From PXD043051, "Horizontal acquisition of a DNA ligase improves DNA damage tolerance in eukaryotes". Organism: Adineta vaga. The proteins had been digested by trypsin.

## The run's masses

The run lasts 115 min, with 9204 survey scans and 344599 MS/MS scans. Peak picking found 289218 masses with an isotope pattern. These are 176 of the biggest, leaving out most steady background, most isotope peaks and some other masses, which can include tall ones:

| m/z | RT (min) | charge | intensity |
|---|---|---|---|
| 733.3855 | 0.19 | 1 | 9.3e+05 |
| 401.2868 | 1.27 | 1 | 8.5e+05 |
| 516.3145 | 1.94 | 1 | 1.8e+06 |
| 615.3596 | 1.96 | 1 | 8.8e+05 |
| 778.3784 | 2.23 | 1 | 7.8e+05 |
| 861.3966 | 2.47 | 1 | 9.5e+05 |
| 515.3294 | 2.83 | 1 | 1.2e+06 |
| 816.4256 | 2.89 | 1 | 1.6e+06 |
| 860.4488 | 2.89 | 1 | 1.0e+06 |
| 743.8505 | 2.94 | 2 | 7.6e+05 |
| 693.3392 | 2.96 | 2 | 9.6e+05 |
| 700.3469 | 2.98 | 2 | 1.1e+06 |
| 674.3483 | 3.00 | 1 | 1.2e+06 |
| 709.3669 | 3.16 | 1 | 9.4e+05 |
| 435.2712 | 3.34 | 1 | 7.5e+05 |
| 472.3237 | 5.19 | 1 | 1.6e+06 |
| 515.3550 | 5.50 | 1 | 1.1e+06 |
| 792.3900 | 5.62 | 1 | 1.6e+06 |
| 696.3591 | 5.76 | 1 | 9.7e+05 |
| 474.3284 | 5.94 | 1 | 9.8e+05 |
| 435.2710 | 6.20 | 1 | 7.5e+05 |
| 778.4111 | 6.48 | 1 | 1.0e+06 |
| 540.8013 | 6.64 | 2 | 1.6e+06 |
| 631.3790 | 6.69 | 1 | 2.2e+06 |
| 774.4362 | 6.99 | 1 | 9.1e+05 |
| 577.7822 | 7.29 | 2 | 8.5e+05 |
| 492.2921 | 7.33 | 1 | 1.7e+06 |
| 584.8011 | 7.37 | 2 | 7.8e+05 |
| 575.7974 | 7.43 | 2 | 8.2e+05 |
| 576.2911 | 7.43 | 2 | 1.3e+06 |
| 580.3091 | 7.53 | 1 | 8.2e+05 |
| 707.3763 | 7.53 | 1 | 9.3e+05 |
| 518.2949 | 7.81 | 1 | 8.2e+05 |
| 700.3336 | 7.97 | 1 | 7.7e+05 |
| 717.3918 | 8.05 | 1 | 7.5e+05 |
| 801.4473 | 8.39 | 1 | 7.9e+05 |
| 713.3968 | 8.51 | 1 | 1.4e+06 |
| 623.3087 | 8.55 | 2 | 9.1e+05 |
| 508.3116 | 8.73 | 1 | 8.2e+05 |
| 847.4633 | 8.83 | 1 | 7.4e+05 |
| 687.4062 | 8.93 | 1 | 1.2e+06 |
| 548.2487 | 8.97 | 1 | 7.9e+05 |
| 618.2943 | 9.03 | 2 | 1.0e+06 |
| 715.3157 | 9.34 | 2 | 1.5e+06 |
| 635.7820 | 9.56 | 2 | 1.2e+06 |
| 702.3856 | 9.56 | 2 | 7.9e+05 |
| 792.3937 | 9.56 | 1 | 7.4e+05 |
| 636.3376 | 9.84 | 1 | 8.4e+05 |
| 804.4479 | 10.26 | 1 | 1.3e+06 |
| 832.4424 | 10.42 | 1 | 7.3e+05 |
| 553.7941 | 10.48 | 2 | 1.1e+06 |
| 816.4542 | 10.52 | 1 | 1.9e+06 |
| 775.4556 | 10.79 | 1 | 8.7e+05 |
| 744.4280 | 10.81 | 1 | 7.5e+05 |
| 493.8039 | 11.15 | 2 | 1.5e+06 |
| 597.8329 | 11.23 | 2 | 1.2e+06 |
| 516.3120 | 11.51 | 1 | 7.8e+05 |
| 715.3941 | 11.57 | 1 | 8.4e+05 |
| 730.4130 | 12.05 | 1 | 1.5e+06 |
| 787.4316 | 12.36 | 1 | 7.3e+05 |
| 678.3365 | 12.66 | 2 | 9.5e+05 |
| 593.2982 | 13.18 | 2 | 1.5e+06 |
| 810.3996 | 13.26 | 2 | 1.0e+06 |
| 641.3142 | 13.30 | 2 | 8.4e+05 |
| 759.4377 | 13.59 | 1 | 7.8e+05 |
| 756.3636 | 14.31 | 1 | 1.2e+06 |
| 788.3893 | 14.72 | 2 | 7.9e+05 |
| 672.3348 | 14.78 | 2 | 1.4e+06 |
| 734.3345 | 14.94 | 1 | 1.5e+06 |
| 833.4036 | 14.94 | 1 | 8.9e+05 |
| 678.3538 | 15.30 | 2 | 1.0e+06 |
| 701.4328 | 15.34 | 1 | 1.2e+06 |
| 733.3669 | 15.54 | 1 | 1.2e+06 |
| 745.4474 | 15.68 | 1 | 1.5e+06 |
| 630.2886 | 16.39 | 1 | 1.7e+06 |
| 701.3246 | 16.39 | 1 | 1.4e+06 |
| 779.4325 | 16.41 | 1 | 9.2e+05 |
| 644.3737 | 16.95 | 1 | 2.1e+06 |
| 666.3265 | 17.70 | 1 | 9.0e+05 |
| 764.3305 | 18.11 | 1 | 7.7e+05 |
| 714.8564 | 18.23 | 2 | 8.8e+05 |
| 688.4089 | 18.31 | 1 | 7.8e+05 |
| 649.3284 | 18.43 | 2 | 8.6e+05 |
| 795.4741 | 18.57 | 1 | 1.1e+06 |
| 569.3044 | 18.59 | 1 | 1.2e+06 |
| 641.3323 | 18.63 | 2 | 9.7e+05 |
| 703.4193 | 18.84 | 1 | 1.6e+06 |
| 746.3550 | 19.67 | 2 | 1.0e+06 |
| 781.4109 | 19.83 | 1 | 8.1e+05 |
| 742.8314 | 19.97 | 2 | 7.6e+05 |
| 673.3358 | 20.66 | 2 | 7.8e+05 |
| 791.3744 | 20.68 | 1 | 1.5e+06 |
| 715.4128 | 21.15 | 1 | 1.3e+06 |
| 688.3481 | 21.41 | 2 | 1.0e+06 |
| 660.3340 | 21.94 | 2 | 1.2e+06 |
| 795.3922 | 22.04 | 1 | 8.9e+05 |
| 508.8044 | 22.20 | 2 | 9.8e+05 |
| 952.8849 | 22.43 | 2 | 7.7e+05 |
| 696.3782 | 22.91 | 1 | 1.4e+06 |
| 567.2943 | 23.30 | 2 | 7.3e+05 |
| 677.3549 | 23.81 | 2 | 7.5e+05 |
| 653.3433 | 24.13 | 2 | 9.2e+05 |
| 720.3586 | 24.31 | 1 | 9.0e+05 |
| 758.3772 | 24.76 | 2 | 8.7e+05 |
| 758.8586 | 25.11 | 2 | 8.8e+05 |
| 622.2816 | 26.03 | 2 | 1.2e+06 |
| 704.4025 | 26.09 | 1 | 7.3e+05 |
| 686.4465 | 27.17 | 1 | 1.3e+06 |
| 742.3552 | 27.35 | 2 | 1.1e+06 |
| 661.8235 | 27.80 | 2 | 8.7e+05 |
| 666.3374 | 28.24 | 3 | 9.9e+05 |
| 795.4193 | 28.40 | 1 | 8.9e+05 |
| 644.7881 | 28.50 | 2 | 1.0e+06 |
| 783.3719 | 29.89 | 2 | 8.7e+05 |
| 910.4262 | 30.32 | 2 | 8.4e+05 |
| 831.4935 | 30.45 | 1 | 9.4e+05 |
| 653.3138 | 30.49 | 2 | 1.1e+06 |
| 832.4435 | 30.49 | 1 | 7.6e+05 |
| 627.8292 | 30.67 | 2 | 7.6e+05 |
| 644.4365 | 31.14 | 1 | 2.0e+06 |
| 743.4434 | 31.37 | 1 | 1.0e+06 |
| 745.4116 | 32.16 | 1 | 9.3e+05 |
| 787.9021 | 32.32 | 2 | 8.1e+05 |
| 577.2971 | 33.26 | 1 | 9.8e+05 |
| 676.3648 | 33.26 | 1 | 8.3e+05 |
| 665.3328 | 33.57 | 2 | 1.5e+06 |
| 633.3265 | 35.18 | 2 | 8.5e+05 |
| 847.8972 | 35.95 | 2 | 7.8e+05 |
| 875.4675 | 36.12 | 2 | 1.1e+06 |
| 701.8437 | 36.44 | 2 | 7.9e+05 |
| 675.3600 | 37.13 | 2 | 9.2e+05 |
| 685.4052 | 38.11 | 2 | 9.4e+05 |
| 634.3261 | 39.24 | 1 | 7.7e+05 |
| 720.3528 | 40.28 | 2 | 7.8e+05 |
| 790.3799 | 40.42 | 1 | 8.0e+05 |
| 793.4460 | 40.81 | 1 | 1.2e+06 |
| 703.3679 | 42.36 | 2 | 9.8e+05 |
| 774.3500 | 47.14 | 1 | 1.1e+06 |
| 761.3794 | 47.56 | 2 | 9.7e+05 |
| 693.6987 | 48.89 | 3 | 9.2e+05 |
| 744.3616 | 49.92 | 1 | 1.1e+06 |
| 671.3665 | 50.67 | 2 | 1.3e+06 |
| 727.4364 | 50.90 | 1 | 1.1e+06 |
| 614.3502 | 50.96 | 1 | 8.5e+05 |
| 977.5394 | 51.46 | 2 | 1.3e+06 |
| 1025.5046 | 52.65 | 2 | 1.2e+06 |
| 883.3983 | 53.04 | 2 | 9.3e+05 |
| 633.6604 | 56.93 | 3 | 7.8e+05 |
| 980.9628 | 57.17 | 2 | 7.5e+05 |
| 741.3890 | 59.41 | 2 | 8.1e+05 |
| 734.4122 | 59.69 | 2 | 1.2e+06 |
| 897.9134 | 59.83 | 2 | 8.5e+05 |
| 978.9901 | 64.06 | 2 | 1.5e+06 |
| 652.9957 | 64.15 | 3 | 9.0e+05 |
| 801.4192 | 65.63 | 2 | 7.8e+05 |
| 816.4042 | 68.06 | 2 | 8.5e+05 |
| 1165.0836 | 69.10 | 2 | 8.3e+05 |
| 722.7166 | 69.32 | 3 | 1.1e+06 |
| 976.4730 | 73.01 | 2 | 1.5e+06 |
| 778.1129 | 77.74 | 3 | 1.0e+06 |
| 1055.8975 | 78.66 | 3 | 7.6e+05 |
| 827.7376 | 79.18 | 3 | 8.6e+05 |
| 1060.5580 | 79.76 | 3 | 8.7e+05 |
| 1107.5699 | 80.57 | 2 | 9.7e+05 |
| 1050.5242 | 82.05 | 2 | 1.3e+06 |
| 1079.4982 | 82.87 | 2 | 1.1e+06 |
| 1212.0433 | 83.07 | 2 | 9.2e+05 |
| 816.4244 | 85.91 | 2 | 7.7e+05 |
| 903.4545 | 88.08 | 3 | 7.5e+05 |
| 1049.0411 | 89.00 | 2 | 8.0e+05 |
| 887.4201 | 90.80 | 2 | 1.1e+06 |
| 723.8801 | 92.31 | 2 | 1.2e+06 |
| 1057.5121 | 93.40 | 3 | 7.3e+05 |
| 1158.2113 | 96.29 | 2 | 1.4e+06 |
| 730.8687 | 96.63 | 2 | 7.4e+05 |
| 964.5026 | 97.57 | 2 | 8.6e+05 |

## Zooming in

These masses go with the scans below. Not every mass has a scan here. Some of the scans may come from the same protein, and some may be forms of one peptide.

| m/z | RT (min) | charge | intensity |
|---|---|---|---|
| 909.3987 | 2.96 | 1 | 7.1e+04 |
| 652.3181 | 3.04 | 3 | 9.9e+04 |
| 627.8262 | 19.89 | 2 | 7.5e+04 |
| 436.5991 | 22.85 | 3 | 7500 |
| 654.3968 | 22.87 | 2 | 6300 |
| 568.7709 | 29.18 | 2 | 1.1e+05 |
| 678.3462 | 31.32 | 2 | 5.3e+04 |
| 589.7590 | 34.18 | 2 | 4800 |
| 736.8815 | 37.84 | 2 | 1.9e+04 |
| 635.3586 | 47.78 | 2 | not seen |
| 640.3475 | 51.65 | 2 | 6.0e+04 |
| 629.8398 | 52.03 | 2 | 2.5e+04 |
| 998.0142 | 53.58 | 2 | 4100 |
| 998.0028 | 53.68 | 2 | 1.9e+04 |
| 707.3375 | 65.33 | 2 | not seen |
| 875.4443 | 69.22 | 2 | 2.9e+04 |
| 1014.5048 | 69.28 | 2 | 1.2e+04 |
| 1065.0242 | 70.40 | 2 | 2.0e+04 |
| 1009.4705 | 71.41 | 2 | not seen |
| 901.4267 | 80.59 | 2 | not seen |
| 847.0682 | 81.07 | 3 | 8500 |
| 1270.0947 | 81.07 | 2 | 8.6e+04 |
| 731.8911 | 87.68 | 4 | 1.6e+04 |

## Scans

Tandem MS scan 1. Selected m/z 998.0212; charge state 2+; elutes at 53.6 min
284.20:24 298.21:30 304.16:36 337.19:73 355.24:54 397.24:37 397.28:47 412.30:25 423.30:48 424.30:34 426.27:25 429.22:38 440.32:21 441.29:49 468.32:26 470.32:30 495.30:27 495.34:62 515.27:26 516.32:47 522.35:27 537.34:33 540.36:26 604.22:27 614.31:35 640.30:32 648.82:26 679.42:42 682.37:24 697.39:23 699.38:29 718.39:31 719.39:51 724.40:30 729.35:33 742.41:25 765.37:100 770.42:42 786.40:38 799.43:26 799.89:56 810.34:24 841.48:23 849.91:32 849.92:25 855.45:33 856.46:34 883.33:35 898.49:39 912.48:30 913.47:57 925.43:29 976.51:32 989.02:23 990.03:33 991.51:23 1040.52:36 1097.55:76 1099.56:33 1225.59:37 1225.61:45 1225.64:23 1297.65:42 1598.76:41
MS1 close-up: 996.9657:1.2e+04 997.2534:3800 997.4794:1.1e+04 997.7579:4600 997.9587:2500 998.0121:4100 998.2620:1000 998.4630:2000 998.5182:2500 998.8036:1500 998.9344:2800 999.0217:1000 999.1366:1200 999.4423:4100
Candidate: LALVAAC[+57.0215]AAGGQGHAMLVER
Est. probability: 0.99
Fragment matches: 304.16 is y2+, 516.32 is y4+, 718.39 is y6+, 855.45 is y7+, 912.48 is y8+, 1040.52 is y9+, 1097.55 is y10+, 1225.61 is y12+, 648.82 is y13++, 1598.76 is y16+, 799.89 is y16++, 298.21 is b3+, 397.28 is b4+, 468.32 is b5+, 699.38 is b7+, 770.42 is b8+, 898.49 is b10+, 440.32 is a5+, 989.02 is precursor-H2O++, 355.24 is int ALVA, 856.46 is y7+ 13C

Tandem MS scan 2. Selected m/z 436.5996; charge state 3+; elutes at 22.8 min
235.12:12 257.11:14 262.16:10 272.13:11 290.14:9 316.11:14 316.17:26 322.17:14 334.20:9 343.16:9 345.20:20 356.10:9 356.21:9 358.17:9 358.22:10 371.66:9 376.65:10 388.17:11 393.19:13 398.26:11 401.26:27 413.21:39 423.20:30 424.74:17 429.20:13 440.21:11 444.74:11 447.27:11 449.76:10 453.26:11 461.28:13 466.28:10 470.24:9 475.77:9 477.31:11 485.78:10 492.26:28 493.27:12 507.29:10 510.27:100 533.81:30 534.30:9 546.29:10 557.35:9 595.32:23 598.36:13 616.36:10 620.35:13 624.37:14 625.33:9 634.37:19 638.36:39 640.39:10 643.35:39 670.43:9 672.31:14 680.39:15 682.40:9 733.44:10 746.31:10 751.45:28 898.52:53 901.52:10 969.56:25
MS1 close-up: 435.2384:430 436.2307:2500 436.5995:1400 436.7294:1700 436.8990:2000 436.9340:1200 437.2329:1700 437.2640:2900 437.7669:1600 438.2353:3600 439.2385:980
Candidate: LKPAFIKPHGTV
Est. probability: 0.99
Fragment matches: 413.21 is y4+, 510.27 is y5+, 638.36 is y6+, 751.45 is y7+, 898.52 is y8+, 449.76 is y8++, 969.56 is y9+, 533.81 is y10++, 356.21 is y10+++, 557.35 is b5+, 670.43 is b6+, 492.26 is y5-H2O+, 620.35 is y6-H2O+, 733.44 is y7-H2O+, 316.17 is int PAF, 393.19 is int PHGT

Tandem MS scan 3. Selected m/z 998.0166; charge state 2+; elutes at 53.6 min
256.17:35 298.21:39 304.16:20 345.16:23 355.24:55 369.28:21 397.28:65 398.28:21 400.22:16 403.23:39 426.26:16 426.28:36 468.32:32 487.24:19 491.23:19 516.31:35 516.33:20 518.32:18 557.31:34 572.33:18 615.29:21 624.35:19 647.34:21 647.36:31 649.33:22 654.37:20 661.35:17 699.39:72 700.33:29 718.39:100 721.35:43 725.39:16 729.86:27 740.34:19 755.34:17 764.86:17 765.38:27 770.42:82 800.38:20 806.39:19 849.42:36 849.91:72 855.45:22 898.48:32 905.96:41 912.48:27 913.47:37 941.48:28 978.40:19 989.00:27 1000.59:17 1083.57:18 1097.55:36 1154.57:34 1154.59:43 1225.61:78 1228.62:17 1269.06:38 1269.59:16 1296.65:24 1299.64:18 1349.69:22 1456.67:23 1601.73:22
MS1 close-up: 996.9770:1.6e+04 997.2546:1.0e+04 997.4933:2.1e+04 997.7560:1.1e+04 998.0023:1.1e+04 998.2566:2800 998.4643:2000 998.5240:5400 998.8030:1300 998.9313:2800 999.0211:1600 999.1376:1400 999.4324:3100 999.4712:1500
The same precursor as scan 1 and at about the same time. Recurring here: scan 1's b10+, y2+, y4+, y6+, y7+, y8+, y10+ and y12+.
Candidate: LALVAAC[+57.0215]AAGGQGHAMLVER
Est. probability: 0.99
Fragment matches: 304.16 is y2+, 403.23 is y3+, 516.31 is y4+, 647.36 is y5+, 718.39 is y6+, 855.45 is y7+, 912.48 is y8+, 1097.55 is y10+, 1154.57 is y11+, 1225.61 is y12+, 1296.65 is y13+, 1456.67 is y14+, 849.42 is y17++, 905.96 is y18++, 941.48 is y19++, 298.21 is b3+, 397.28 is b4+, 468.32 is b5+, 699.39 is b7+, 770.42 is b8+, 898.48 is b10+, 1083.57 is b12+, 369.28 is a4+, 989.00 is precursor-H2O++, 355.24 is int ALVA

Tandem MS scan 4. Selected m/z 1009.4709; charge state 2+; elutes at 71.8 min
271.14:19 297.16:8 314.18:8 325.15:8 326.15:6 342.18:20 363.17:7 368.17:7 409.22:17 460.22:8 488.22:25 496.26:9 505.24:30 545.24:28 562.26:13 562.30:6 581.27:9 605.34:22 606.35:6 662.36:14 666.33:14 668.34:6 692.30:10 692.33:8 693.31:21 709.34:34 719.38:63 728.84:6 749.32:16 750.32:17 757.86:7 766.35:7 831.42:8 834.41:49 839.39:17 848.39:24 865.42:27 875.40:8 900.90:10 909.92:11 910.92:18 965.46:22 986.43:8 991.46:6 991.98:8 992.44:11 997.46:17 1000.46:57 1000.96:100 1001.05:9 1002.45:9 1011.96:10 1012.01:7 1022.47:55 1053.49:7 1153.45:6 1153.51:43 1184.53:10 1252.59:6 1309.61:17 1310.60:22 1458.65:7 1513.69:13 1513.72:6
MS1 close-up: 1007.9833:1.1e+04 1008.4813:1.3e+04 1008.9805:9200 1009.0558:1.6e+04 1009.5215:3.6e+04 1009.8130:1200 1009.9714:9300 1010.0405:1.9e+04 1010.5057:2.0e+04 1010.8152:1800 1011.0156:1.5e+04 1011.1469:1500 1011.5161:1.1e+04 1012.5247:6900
Candidate: QAAAYGFGVMGMS[+27.9949]GGPVYAR
Est. probability: 0.90
Fragment matches: 409.22 is y3+, 605.34 is y5+, 662.36 is y6+, 719.38 is y7+, 834.41 is y8+, 965.46 is y9+, 1022.47 is y10+, 1153.51 is y11+, 1252.59 is y12+, 1309.61 is y13+, 728.84 is y14++, 1513.69 is y15+, 909.92 is y18++, 271.14 is b3+, 342.18 is b4+, 505.24 is b5+, 562.26 is b6+, 709.34 is b7+, 766.35 is b8+, 865.42 is b9+, 1053.49 is b11+, 1184.53 is b12+, 900.90 is y18-H2O++, 325.15 is b4-NH3+, 488.22 is b5-NH3+, 545.24 is b6-NH3+, 692.30 is b7-NH3+, 749.32 is b8-NH3+, 848.39 is b9-NH3+, 314.18 is a4+, 1000.46 is precursor-H2O++, 1000.96 is precursor-NH3++, 363.17 is int AAYG

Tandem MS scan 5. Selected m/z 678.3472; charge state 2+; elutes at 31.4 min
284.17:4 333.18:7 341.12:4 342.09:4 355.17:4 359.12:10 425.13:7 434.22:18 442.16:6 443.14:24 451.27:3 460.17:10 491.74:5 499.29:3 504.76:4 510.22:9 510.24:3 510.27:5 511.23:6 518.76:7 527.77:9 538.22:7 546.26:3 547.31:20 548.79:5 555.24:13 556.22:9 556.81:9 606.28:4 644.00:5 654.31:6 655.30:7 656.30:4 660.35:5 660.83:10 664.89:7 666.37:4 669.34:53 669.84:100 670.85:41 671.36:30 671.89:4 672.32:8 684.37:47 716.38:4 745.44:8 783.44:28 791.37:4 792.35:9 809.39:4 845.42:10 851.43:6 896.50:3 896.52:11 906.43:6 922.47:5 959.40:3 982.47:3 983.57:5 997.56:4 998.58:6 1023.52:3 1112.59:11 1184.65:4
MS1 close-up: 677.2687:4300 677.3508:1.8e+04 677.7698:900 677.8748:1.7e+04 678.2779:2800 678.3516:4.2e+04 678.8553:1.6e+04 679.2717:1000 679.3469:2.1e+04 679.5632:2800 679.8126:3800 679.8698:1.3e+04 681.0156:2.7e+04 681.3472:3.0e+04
Candidate: QDDTLVHITGEK
Est. probability: 0.99
Fragment matches: 333.18 is y3+, 434.22 is y4+, 547.31 is y5+, 684.37 is y6+, 783.44 is y7+, 896.52 is y8+, 997.56 is y9+, 499.29 is y9++, 1112.59 is y10+, 556.81 is y10++, 359.12 is b3+, 460.17 is b4+, 672.32 is b6+, 809.39 is b7+, 922.47 is b8+, 1023.52 is b9+, 666.37 is y6-H2O+, 341.12 is b3-H2O+, 342.09 is b3-NH3+, 442.16 is b4-H2O+, 443.14 is b4-NH3+, 555.24 is b5-H2O+, 556.22 is b5-NH3+, 654.31 is b6-H2O+, 655.30 is b6-NH3+, 791.37 is b7-H2O+, 792.35 is b7-NH3+, 669.34 is precursor-H2O++, 669.84 is precursor-NH3++, 451.27 is int TLVH

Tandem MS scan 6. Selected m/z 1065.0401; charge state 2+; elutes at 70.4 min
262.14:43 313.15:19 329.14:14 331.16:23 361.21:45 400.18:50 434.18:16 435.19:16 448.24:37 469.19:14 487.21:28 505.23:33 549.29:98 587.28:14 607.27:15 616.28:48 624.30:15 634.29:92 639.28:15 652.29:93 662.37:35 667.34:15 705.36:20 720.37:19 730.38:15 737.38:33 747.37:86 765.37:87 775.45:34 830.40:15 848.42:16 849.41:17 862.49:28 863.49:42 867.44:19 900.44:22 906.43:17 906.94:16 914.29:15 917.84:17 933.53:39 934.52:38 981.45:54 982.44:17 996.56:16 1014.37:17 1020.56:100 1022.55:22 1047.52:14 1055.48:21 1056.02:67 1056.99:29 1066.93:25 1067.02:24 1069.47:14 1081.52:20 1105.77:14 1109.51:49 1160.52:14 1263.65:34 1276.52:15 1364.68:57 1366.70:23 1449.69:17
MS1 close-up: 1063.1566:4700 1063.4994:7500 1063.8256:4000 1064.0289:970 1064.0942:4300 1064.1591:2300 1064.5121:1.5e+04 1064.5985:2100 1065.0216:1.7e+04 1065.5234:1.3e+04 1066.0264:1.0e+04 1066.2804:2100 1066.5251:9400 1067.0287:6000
Candidate: TAASSSFITDGASASLVTSVEK
Est. probability: 0.99
Fragment matches: 662.37 is y6+, 775.45 is y7+, 862.49 is y8+, 933.53 is y9+, 1020.56 is y10+, 1263.65 is y13+, 1364.68 is y14+, 331.16 is b4+, 505.23 is b6+, 652.29 is b7+, 765.37 is b8+, 981.45 is b10+, 1109.51 is b12+, 730.38 is y15-H2O++, 313.15 is b4-H2O+, 400.18 is b5-H2O+, 487.21 is b6-H2O+, 634.29 is b7-H2O+, 747.37 is b8-H2O+, 848.42 is b9-H2O+, 1449.69 is b16-H2O+, 624.30 is a7+, 737.38 is a8+, 1081.52 is a12+, 1056.02 is precursor-H2O++

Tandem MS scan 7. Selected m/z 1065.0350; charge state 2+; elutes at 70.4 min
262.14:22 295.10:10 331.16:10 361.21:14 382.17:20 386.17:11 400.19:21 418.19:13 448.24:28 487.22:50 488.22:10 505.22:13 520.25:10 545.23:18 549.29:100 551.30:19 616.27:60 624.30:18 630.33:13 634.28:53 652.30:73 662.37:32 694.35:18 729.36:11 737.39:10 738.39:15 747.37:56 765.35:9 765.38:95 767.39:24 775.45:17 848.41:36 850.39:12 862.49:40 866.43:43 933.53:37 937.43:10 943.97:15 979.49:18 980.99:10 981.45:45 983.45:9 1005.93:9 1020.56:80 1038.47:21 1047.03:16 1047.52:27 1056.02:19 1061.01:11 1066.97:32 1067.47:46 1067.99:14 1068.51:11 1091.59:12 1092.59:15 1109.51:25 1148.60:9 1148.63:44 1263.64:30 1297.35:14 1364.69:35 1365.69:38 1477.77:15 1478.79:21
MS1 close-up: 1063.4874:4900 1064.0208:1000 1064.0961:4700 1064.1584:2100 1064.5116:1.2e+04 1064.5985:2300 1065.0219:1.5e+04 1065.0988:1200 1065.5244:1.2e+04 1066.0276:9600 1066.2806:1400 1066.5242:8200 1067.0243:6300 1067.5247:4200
The same precursor as scan 6 and at about the same time. Shared peaks include scan 6's b12+, y6+, y7+, y8+, y9+, y10+, y13+ and y14+.
Candidate: TAASSSFITDGASASLVTSVEK
Est. probability: 0.99
Fragment matches: 662.37 is y6+, 775.45 is y7+, 862.49 is y8+, 933.53 is y9+, 1020.56 is y10+, 1091.59 is y11+, 1148.63 is y12+, 1263.64 is y13+, 1364.69 is y14+, 1477.77 is y15+, 331.16 is b4+, 418.19 is b5+, 505.22 is b6+, 652.30 is b7+, 765.38 is b8+, 866.43 is b9+, 981.45 is b10+, 1038.47 is b11+, 1109.51 is b12+, 400.19 is b5-H2O+, 487.22 is b6-H2O+, 634.28 is b7-H2O+, 747.37 is b8-H2O+, 848.41 is b9-H2O+, 624.30 is a7+, 1056.02 is precursor-H2O++, 1092.59 is y11+ 13C, 1365.69 is y14+ 13C

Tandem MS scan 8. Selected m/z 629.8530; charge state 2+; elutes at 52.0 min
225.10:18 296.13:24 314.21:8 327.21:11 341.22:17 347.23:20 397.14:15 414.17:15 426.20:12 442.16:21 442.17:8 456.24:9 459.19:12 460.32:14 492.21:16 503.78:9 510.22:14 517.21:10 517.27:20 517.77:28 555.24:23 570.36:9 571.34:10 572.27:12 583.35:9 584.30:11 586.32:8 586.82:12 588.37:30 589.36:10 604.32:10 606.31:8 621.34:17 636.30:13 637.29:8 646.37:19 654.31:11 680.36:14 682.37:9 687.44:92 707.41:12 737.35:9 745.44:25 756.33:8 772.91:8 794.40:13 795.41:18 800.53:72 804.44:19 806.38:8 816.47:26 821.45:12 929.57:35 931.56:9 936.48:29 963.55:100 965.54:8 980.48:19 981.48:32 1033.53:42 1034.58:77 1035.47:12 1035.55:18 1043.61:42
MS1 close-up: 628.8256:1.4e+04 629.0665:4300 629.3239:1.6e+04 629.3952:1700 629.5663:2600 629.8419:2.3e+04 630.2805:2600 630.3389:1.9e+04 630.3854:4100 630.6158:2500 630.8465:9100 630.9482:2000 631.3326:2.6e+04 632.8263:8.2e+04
Candidate: TNNEIVQILSK
Est. probability: 0.99
Fragment matches: 347.23 is y3+, 460.32 is y4+, 588.37 is y5+, 687.44 is y6+, 800.53 is y7+, 929.57 is y8+, 1043.61 is y9+, 459.19 is b4+, 572.27 is b5+, 570.36 is y5-H2O+, 571.34 is y5-NH3+, 442.16 is b4-NH3+, 555.24 is b5-NH3+, 654.31 is b6-NH3+, 621.34 is precursor-NH3++, 314.21 is int ILS, 341.22 is int IVQ

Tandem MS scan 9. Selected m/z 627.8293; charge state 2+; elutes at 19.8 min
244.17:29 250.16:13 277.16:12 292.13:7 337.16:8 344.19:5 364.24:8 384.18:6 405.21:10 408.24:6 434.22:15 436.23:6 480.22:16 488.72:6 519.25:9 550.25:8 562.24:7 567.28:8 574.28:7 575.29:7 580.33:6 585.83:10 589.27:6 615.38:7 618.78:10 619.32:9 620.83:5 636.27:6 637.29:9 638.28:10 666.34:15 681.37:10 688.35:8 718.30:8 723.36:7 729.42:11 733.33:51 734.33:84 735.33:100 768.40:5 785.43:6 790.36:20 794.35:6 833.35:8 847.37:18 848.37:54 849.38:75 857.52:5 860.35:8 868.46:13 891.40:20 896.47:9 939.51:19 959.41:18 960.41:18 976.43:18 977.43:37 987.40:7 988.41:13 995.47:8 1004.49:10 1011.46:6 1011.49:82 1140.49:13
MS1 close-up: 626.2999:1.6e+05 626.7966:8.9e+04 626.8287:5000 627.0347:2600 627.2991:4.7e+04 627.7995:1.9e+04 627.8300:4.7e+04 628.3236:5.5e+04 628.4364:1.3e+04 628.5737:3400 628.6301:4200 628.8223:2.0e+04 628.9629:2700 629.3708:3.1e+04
Candidate: RYIFTSQDPK
Est. probability: 0.90
Fragment matches: 244.17 is y2+, 574.28 is y5+, 580.33 is b4+, 681.37 is b5+, 768.40 is b6+, 896.47 is b7+, 1011.49 is b8+, 868.46 is a7+, 619.32 is precursor-NH3++

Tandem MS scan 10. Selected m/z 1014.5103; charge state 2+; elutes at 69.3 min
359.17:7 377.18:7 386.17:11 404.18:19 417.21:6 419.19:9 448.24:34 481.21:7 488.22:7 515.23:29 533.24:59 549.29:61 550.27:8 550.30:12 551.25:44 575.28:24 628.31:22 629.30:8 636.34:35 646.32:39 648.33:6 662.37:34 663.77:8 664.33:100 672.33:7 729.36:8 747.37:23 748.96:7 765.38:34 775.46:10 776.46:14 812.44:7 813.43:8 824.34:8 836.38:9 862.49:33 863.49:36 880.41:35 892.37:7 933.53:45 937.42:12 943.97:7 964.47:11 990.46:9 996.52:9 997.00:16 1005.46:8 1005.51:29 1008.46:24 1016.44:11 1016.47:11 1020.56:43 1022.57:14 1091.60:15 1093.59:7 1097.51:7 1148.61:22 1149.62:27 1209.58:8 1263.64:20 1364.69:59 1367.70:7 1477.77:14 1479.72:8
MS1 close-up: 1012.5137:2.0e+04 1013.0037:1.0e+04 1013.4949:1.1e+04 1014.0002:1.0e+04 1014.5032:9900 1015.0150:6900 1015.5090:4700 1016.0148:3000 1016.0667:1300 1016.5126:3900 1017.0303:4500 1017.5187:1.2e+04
Compared with scan 7, this peptide measures about 101.05 Da lighter. The peaks in common include that scan's y8+, y9+, y10+, y11+, y12+, y13+, y14+ and y15+. Shifted by that mass: scan 7's b6+ to 404.18 (b5+ here), b7+ to 551.25 (b6+ here), b8+ to 664.33 (b7+ here), b9+ to 765.38 (b8+ here), b10+ to 880.41 (b9+ here).
Candidate: AASSSFITDGASASLVTSVEK
Est. probability: 0.99
Fragment matches: 662.37 is y6+, 775.46 is y7+, 862.49 is y8+, 933.53 is y9+, 1020.56 is y10+, 1091.60 is y11+, 1148.61 is y12+, 1263.64 is y13+, 1364.69 is y14+, 1477.77 is y15+, 404.18 is b5+, 551.25 is b6+, 664.33 is b7+, 765.38 is b8+, 880.41 is b9+, 937.42 is b10+, 1008.46 is b11+, 386.17 is b5-H2O+, 533.24 is b6-H2O+, 646.32 is b7-H2O+, 747.37 is b8-H2O+, 990.46 is b11-H2O+, 636.34 is a7+, 1005.51 is precursor-H2O++, 863.49 is y8+ 13C, 1149.62 is y12+ 13C

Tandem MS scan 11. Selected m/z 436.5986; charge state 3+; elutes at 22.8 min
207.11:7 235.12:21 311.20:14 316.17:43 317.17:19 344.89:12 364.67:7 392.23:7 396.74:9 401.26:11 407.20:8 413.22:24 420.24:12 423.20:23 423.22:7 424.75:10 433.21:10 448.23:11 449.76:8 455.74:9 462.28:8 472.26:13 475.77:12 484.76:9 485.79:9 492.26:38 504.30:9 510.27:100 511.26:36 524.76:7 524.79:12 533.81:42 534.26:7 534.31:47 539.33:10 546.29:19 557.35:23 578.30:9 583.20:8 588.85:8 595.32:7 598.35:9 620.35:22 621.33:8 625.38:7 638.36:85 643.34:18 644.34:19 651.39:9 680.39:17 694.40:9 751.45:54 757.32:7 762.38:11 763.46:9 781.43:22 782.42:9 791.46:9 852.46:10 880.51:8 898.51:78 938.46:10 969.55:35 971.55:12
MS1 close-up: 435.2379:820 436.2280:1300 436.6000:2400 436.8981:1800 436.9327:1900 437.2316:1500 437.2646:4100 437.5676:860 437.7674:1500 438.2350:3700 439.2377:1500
Same precursor as scan 2 and at about the same time. Shared peaks include that scan's y4+, y5+, y6+, y7+, y8+, y8++, y9+ and y10++.
Candidate: LKPAFIKPHGTV
Est. probability: 0.99
Fragment matches: 413.22 is y4+, 207.11 is y4++, 510.27 is y5+, 638.36 is y6+, 751.45 is y7+, 898.51 is y8+, 449.76 is y8++, 969.55 is y9+, 533.81 is y10++, 557.35 is b5+, 492.26 is y5-H2O+, 620.35 is y6-H2O+, 880.51 is y8-H2O+, 524.79 is y10-H2O++, 588.85 is y11-H2O++, 539.33 is b5-H2O+, 235.12 is int PH, 420.24 is int KPHG, 534.31 is y10++ 13C

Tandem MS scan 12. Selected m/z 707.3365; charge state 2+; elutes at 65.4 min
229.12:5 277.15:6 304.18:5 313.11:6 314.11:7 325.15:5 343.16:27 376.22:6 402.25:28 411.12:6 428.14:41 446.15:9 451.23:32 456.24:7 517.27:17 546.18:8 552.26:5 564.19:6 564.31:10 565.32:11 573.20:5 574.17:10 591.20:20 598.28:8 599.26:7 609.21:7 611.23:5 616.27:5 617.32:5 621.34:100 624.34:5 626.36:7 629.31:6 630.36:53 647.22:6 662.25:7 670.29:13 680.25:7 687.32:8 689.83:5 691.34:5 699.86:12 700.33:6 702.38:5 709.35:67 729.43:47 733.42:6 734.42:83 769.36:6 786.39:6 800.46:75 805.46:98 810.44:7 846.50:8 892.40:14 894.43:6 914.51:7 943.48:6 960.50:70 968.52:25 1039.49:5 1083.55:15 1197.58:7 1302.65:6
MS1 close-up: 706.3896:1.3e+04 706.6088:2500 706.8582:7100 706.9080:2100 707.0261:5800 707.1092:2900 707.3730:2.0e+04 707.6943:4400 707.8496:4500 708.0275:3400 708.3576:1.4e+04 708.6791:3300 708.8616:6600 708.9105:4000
Candidate: ESNDYALGLFER
Est. probability: 0.99
Fragment matches: 451.23 is y3+, 564.31 is y4+, 621.34 is y5+, 734.42 is y6+, 805.46 is y7+, 968.52 is y8+, 1083.55 is y9+, 1197.58 is y10+, 446.15 is b4+, 609.21 is b5+, 680.25 is b6+, 313.11 is b3-H2O+, 428.14 is b4-H2O+, 591.20 is b5-H2O+, 662.25 is b6-H2O+

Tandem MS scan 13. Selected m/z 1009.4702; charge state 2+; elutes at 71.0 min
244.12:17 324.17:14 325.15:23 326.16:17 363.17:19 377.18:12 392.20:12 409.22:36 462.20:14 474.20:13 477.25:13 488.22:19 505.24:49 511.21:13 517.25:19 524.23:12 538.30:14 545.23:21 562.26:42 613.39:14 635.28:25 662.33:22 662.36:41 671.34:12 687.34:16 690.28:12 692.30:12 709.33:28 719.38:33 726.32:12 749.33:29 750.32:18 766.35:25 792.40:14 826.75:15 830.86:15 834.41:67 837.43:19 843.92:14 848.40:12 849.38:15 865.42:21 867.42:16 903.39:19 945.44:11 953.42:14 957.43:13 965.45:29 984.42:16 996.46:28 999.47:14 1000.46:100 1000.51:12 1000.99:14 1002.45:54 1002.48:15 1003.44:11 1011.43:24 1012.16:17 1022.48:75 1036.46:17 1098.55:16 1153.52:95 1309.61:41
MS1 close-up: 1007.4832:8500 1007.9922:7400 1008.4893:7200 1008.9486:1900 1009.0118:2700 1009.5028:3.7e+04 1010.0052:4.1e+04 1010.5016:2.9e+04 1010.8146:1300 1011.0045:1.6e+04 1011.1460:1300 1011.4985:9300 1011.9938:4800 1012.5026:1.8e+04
Same precursor as scan 4. Recurring here: that scan's y3+, y6+, y7+, y8+, y9+, y10+, y11+ and y13+.
Candidate: QAAAYGFGVMGMS[+27.9949]GGPVYAR
Est. probability: 0.90
Fragment matches: 409.22 is y3+, 662.36 is y6+, 719.38 is y7+, 834.41 is y8+, 965.45 is y9+, 1022.48 is y10+, 1153.52 is y11+, 1309.61 is y13+, 945.44 is y19++, 505.24 is b5+, 562.26 is b6+, 709.33 is b7+, 766.35 is b8+, 865.42 is b9+, 996.46 is b10+, 324.17 is b4-H2O+, 325.15 is b4-NH3+, 488.22 is b5-NH3+, 545.23 is b6-NH3+, 692.30 is b7-NH3+, 749.33 is b8-NH3+, 848.40 is b9-NH3+, 1036.46 is b11-NH3+, 477.25 is a5+, 837.43 is a9+, 1000.46 is precursor-H2O++, 363.17 is int AAYG, 377.18 is int AAAY

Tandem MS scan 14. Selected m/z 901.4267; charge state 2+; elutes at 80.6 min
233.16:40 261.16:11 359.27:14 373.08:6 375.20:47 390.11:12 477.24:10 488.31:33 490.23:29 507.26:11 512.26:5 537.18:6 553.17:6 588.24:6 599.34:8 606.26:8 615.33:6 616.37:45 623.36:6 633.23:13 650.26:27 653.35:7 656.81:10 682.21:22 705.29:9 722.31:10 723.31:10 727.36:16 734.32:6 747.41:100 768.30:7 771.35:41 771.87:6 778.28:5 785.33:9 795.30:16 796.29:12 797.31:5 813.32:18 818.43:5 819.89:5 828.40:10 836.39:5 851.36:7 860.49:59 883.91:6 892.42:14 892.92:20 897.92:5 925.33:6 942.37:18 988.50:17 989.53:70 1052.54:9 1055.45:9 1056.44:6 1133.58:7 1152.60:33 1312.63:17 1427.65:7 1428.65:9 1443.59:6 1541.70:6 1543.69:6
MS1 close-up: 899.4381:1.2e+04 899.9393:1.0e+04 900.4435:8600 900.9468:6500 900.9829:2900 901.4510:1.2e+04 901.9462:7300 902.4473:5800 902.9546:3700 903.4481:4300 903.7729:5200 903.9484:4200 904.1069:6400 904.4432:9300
Candidate: FINDC[+57.0215]YEIMQELVK
Est. probability: 0.99
Fragment matches: 359.27 is y3+, 488.31 is y4+, 616.37 is y5+, 747.41 is y6+, 860.49 is y7+, 989.53 is y8+, 1152.60 is y9+, 1312.63 is y10+, 656.81 is y10++, 1427.65 is y11+, 1541.70 is y12+, 771.35 is y12++, 261.16 is b2+, 375.20 is b3+, 490.23 is b4+, 650.26 is b5+, 813.32 is b6+, 942.37 is b7+, 1055.45 is b8+, 1443.59 is b11+, 599.34 is y5-NH3+, 633.23 is b5-NH3+, 796.29 is b6-NH3+, 925.33 is b7-NH3+, 233.16 is a2+, 785.33 is a6+, 892.42 is precursor-H2O++, 892.92 is precursor-NH3++, 390.11 is int NDC[+57.0215], 1428.65 is y11+ 13C

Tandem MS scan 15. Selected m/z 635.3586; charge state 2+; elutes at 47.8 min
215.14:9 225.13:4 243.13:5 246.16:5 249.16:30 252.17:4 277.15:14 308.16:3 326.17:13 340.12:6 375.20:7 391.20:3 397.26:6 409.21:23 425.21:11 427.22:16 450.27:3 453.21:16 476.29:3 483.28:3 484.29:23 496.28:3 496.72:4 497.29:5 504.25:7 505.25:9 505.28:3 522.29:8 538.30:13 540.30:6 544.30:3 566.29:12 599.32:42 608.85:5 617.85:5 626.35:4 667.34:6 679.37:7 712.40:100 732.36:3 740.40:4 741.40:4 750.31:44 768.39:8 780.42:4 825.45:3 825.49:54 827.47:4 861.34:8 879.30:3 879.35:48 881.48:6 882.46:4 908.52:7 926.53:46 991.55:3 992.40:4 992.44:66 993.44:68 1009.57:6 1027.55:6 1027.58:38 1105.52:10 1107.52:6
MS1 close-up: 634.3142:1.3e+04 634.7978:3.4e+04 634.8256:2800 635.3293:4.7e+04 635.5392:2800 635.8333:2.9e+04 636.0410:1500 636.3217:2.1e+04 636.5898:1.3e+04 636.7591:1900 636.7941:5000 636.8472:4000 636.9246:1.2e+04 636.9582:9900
Candidate: ELTTILDSHLK
Est. probability: 0.99
Fragment matches: 397.26 is y3+, 484.29 is y4+, 599.32 is y5+, 712.40 is y6+, 825.49 is y7+, 926.53 is y8+, 1027.58 is y9+, 243.13 is b2+, 908.52 is y8-H2O+, 1009.57 is y9-H2O+, 505.28 is y9-H2O++, 225.13 is b2-H2O+, 326.17 is b3-H2O+, 427.22 is b4-H2O+, 540.30 is b5-H2O+, 215.14 is a2+, 626.35 is precursor-H2O++, 340.12 is int DSH, 453.21 is int LDSH

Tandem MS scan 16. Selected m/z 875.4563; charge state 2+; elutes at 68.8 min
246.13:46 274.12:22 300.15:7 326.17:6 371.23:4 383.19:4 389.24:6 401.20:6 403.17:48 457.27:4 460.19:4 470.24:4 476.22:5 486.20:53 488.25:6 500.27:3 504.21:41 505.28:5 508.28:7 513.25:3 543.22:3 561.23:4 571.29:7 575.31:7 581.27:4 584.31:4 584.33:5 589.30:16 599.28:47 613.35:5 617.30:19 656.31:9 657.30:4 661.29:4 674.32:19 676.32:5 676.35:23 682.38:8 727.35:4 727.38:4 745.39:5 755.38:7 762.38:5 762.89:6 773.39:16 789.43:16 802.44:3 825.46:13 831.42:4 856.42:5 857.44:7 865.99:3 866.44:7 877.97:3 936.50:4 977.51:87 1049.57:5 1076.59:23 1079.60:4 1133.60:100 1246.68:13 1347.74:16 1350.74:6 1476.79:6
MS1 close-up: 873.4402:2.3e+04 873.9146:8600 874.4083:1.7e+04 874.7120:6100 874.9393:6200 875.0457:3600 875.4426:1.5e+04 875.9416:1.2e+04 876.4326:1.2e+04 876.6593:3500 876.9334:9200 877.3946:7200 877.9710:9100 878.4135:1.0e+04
Candidate: C[+57.0215]IETLGVTSLTADELK
Est. probability: 0.99
Fragment matches: 389.24 is y3+, 575.31 is y5+, 676.35 is y6+, 789.43 is y7+, 977.51 is y9+, 1076.59 is y10+, 1133.60 is y11+, 1246.68 is y12+, 1347.74 is y13+, 1476.79 is y14+, 274.12 is b2+, 403.17 is b3+, 504.21 is b4+, 617.30 is b5+, 674.32 is b6+, 773.39 is b7+, 371.23 is y3-H2O+, 486.20 is b4-H2O+, 599.28 is b5-H2O+, 656.31 is b6-H2O+, 755.38 is b7-H2O+, 856.42 is b8-H2O+, 246.13 is a2+, 476.22 is a4+, 589.30 is a5+, 745.39 is a7+, 866.44 is precursor-H2O++, 401.20 is int ETLG, 457.27 is int IETL

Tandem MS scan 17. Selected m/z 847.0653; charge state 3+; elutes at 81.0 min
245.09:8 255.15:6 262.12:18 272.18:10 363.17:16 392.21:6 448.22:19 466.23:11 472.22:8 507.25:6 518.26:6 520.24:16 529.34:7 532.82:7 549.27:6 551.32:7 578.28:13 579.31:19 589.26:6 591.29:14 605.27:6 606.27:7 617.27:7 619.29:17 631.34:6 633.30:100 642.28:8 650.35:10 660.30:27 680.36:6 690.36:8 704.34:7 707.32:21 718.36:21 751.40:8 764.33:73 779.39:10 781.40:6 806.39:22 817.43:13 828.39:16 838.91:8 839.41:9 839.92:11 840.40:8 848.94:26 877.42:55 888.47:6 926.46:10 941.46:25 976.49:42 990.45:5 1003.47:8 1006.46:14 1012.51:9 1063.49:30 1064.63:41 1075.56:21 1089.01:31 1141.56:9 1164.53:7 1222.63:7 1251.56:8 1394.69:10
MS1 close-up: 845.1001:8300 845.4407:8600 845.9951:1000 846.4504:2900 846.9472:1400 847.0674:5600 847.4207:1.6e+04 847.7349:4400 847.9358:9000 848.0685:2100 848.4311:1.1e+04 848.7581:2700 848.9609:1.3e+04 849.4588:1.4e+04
Candidate: NFTPEAPAIAEFSTGEIMGQSADR
Est. probability: 0.99
Fragment matches: 448.22 is y4+, 633.30 is y6+, 764.33 is y7+, 877.42 is y8+, 1006.46 is y9+, 1063.49 is y10+, 1164.53 is y11+, 1251.56 is y12+, 1089.01 is y21++, 262.12 is b2+, 363.17 is b3+, 589.26 is b5+, 660.30 is b6+, 828.39 is b8+, 941.46 is b9+, 1012.51 is b10+, 1141.56 is b11+, 617.27 is y12-H2O++, 245.09 is b2-NH3+, 642.28 is b6-H2O+, 466.23 is int PEAPA, 579.31 is int PEAPAI
Looks chimeric with: WVDGFIVAVEADSSAK (2+, m/z 847.43): 392.21 is y4+, 578.28 is y6+, 605.27 is b5+, 707.32 is y7+, 718.36 is b6+, 806.39 is y8+, 817.43 is b7+, 888.47 is b8+, 976.49 is y10+

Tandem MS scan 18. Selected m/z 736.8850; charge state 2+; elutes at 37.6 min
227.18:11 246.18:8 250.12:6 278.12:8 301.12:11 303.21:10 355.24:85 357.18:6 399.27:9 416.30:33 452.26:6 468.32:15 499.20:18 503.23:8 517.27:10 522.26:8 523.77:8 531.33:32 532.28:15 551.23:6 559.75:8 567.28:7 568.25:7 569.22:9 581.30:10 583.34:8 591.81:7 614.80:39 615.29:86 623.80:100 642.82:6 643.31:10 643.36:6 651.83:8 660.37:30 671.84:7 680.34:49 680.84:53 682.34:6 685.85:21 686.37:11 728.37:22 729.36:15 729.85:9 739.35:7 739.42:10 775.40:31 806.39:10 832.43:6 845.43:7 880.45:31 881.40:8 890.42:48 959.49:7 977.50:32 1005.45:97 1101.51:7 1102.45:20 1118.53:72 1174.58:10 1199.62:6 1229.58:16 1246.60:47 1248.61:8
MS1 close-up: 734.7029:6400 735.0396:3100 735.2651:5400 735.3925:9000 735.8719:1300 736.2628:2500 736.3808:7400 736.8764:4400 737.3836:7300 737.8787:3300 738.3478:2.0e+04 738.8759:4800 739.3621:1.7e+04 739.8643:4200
Candidate: IIQLDDDEN[+0.9840]IRK
Est. probability: 0.99
Fragment matches: 303.21 is y2+, 416.30 is y3+, 531.33 is y4+, 660.37 is y5+, 775.40 is y6+, 890.42 is y7+, 1005.45 is y8+, 503.23 is y8++, 1118.53 is y9+, 1246.60 is y10+, 623.80 is y10++, 680.34 is y11++, 227.18 is b2+, 355.24 is b3+, 468.32 is b4+, 583.34 is b5+, 399.27 is y3-NH3+, 1101.51 is y9-NH3+, 1229.58 is y10-NH3+, 614.80 is y10-H2O++, 615.29 is y10-NH3++, 728.37 is precursor-NH3++, 357.18 is int QLD, 680.84 is y11++ 13C

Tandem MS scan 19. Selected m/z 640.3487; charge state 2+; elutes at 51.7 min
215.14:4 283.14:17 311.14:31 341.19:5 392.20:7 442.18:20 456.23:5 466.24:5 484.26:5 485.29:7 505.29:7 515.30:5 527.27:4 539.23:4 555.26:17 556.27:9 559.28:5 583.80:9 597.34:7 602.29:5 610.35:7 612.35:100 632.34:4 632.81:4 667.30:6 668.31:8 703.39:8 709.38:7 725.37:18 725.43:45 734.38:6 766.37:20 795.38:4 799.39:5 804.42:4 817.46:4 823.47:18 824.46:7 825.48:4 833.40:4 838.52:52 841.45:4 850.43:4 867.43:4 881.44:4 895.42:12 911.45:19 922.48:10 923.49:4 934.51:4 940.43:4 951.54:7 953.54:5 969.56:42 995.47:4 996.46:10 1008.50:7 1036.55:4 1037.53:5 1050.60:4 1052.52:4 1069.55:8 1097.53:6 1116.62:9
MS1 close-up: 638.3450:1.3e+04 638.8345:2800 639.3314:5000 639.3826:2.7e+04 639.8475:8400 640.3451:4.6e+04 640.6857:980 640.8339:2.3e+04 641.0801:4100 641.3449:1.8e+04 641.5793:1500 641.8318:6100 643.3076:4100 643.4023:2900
Candidate: YFMLIPRPDK
Est. probability: 0.99
Fragment matches: 515.30 is y4+, 612.35 is y5+, 725.43 is y6+, 838.52 is y7+, 969.56 is y8+, 485.29 is y8++, 1116.62 is y9+, 311.14 is b2+, 442.18 is b3+, 555.26 is b4+, 341.19 is y3-H2O+, 951.54 is y8-H2O+, 283.14 is a2+, 527.27 is a4+, 392.20 is int FML, 466.24 is int PRPD, 505.29 is int FMLI
Looks chimeric with: LASLEVESFER (2+, m/z 640.33): 667.30 is y5+, 766.37 is y6+, 895.42 is y7+, 1008.50 is y8+

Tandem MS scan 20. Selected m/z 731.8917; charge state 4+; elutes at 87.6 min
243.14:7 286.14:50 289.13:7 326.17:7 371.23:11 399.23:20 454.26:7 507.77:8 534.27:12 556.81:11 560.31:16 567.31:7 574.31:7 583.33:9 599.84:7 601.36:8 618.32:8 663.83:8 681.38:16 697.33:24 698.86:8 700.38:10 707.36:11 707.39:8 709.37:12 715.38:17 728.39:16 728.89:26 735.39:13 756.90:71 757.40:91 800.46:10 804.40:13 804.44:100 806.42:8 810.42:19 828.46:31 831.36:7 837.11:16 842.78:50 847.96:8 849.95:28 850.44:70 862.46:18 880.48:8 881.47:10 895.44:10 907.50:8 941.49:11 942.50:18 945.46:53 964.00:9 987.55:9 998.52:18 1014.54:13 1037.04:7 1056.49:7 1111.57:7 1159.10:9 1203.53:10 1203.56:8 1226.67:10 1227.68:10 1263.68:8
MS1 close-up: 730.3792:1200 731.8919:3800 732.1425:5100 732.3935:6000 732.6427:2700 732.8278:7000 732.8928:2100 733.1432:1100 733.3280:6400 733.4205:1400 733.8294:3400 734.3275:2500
Candidate: unknown

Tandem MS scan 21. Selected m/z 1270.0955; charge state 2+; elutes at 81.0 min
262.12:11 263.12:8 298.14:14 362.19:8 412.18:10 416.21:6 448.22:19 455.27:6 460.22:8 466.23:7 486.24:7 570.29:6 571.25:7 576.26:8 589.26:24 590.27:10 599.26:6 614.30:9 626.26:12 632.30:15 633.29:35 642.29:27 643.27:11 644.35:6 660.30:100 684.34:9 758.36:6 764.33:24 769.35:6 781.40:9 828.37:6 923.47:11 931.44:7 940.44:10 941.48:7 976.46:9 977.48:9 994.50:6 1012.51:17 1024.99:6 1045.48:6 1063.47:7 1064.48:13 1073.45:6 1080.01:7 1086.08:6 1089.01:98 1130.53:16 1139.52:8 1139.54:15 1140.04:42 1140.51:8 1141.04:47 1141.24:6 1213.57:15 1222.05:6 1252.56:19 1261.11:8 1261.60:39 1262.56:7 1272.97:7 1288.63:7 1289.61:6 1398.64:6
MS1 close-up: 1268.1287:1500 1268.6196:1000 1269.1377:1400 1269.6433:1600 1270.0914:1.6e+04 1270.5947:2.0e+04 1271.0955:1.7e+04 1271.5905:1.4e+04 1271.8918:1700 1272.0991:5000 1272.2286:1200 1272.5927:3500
Same neutral mass as scan 17, at another charge and at about the same time. Shared peaks include scan 17's b6+, b9+, b10+, y4+, y6+, y7+, y10+ and y21++.
Candidate: NFTPEAPAIAEFSTGEIMGQSADR
Est. probability: 0.99
Fragment matches: 448.22 is y4+, 576.26 is y5+, 633.29 is y6+, 764.33 is y7+, 1063.47 is y10+, 1398.64 is y13+, 940.44 is y18++, 1089.01 is y21++, 1139.54 is y22++, 262.12 is b2+, 460.22 is b4+, 589.26 is b5+, 660.30 is b6+, 941.48 is b9+, 1012.51 is b10+, 1288.63 is b12+, 1045.48 is y10-H2O+, 931.44 is y18-H2O++, 1080.01 is y21-H2O++, 1130.53 is y22-H2O++, 571.25 is b5-H2O+, 642.29 is b6-H2O+, 643.27 is b6-NH3+, 923.47 is b9-H2O+, 994.50 is b10-H2O+, 632.30 is a6+, 1261.11 is precursor-H2O++, 1261.60 is precursor-NH3++, 298.14 is int PEA, 466.23 is int PEAPA

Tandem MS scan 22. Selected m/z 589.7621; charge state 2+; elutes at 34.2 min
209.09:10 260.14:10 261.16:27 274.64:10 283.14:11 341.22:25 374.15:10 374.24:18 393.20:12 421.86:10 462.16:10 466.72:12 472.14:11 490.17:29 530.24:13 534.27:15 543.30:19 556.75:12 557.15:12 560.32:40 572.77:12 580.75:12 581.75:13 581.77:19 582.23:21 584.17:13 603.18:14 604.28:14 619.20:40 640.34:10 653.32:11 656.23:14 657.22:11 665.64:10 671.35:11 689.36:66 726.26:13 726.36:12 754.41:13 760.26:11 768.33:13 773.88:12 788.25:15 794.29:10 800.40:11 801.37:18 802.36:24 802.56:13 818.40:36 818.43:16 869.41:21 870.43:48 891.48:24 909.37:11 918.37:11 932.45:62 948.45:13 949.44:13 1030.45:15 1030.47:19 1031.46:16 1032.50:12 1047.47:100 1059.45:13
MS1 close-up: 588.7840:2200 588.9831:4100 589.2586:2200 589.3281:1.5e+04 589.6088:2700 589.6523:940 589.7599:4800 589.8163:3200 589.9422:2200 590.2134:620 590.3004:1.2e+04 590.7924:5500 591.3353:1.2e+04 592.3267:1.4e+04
Candidate: MDNEEWLNK
Est. probability: 0.99
Fragment matches: 261.16 is y2+, 374.24 is y3+, 560.32 is y4+, 689.36 is y5+, 818.40 is y6+, 932.45 is y7+, 466.72 is y7++, 1047.47 is y8+, 490.17 is b4+, 619.20 is b5+, 918.37 is b7+, 543.30 is y4-NH3+, 671.35 is y5-H2O+, 800.40 is y6-H2O+, 801.37 is y6-NH3+, 1030.45 is y8-NH3+, 788.25 is b6-NH3+, 580.75 is precursor-H2O++, 1031.46 is y8-NH3+ 13C

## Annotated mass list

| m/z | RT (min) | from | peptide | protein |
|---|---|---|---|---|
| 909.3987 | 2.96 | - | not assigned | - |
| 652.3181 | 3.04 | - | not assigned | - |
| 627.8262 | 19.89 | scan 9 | RYIFTSQDPK | acetyl-CoA C-acyltransferase (A0A815YG81) |
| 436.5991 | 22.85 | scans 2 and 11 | LKPAFIKPHGTV | acetyl-CoA C-acyltransferase (A0A815YG81) |
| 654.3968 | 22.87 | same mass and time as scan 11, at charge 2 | LKPAFIKPHGTV | acetyl-CoA C-acyltransferase (A0A815YG81) |
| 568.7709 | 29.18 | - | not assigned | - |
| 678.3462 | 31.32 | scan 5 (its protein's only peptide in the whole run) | QDDTLVHITGEK | Carrier domain-containing protein (A0A815Q6W0) (rests on one peptide) |
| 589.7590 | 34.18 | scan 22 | MDNEEWLNK | phosphopyruvate hydratase (A0A814M2Q0) |
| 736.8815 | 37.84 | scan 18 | IIQLDDDEN[+0.9840]IRK | TOG domain-containing protein (A0A818TZW2) |
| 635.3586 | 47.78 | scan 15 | ELTTILDSHLK | TOG domain-containing protein (A0A818TZW2) |
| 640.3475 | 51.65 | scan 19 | YFMLIPRPDK | phosphopyruvate hydratase (A0A814M2Q0) |
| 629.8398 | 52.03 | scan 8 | TNNEIVQILSK | a variant or close relative of Glycerol-3-phosphate dehydrogenase (A0A814XQZ3) |
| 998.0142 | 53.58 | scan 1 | LALVAAC[+57.0215]AAGGQGHAMLVER | acetyl-CoA C-acyltransferase (A0A815YG81) |
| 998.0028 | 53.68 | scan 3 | LALVAAC[+57.0215]AAGGQGHAMLVER | acetyl-CoA C-acyltransferase (A0A815YG81) |
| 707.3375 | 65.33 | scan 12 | ESNDYALGLFER | phosphopyruvate hydratase (A0A814M2Q0) |
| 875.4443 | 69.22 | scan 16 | C[+57.0215]IETLGVTSLTADELK | TOG domain-containing protein (A0A818TZW2) |
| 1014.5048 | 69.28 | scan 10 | AASSSFITDGASASLVTSVEK | acetyl-CoA C-acyltransferase (A0A815YG81) |
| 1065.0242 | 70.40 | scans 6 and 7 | TAASSSFITDGASASLVTSVEK | acetyl-CoA C-acyltransferase (A0A815YG81) |
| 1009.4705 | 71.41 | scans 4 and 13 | QAAAYGFGVMGMS[+27.9949]GGPVYAR | TOG domain-containing protein (A0A818TZW2) |
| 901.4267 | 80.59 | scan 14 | FINDC[+57.0215]YEIMQELVK | TOG domain-containing protein (A0A818TZW2) |
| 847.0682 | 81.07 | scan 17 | NFTPEAPAIAEFSTGEIMGQSADR | acetyl-CoA C-acyltransferase (A0A815YG81) |
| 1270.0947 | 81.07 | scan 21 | NFTPEAPAIAEFSTGEIMGQSADR | acetyl-CoA C-acyltransferase (A0A815YG81) |
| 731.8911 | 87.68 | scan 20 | not assigned | - |

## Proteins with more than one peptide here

- Scans 1, 2, 3, 6, 7, 9, 10, 11, 17 and 21: 6 peptides of acetyl-CoA C-acyltransferase (EDS130_LOCUS17661, A0A815YG81, Adineta ricciae). These scans cover residues 229-252, 316-349, 363-372 and 476-495 of its 497 residues.
- Scans 4, 13, 14, 15, 16 and 18: 5 peptides of TOG domain-containing protein (OKA104_LOCUS11373, A0A818TZW2, Adineta steineri). These scans cover residues 97-108, 576-589, 777-803 and 924-943 of its 1103 residues.
- Scans 12, 19 and 22: 3 peptides of phosphopyruvate hydratase (EDS130_LOCUS18513, A0A814M2Q0, Adineta ricciae). These scans cover residues 298-316 and 492-503 of its 599 residues.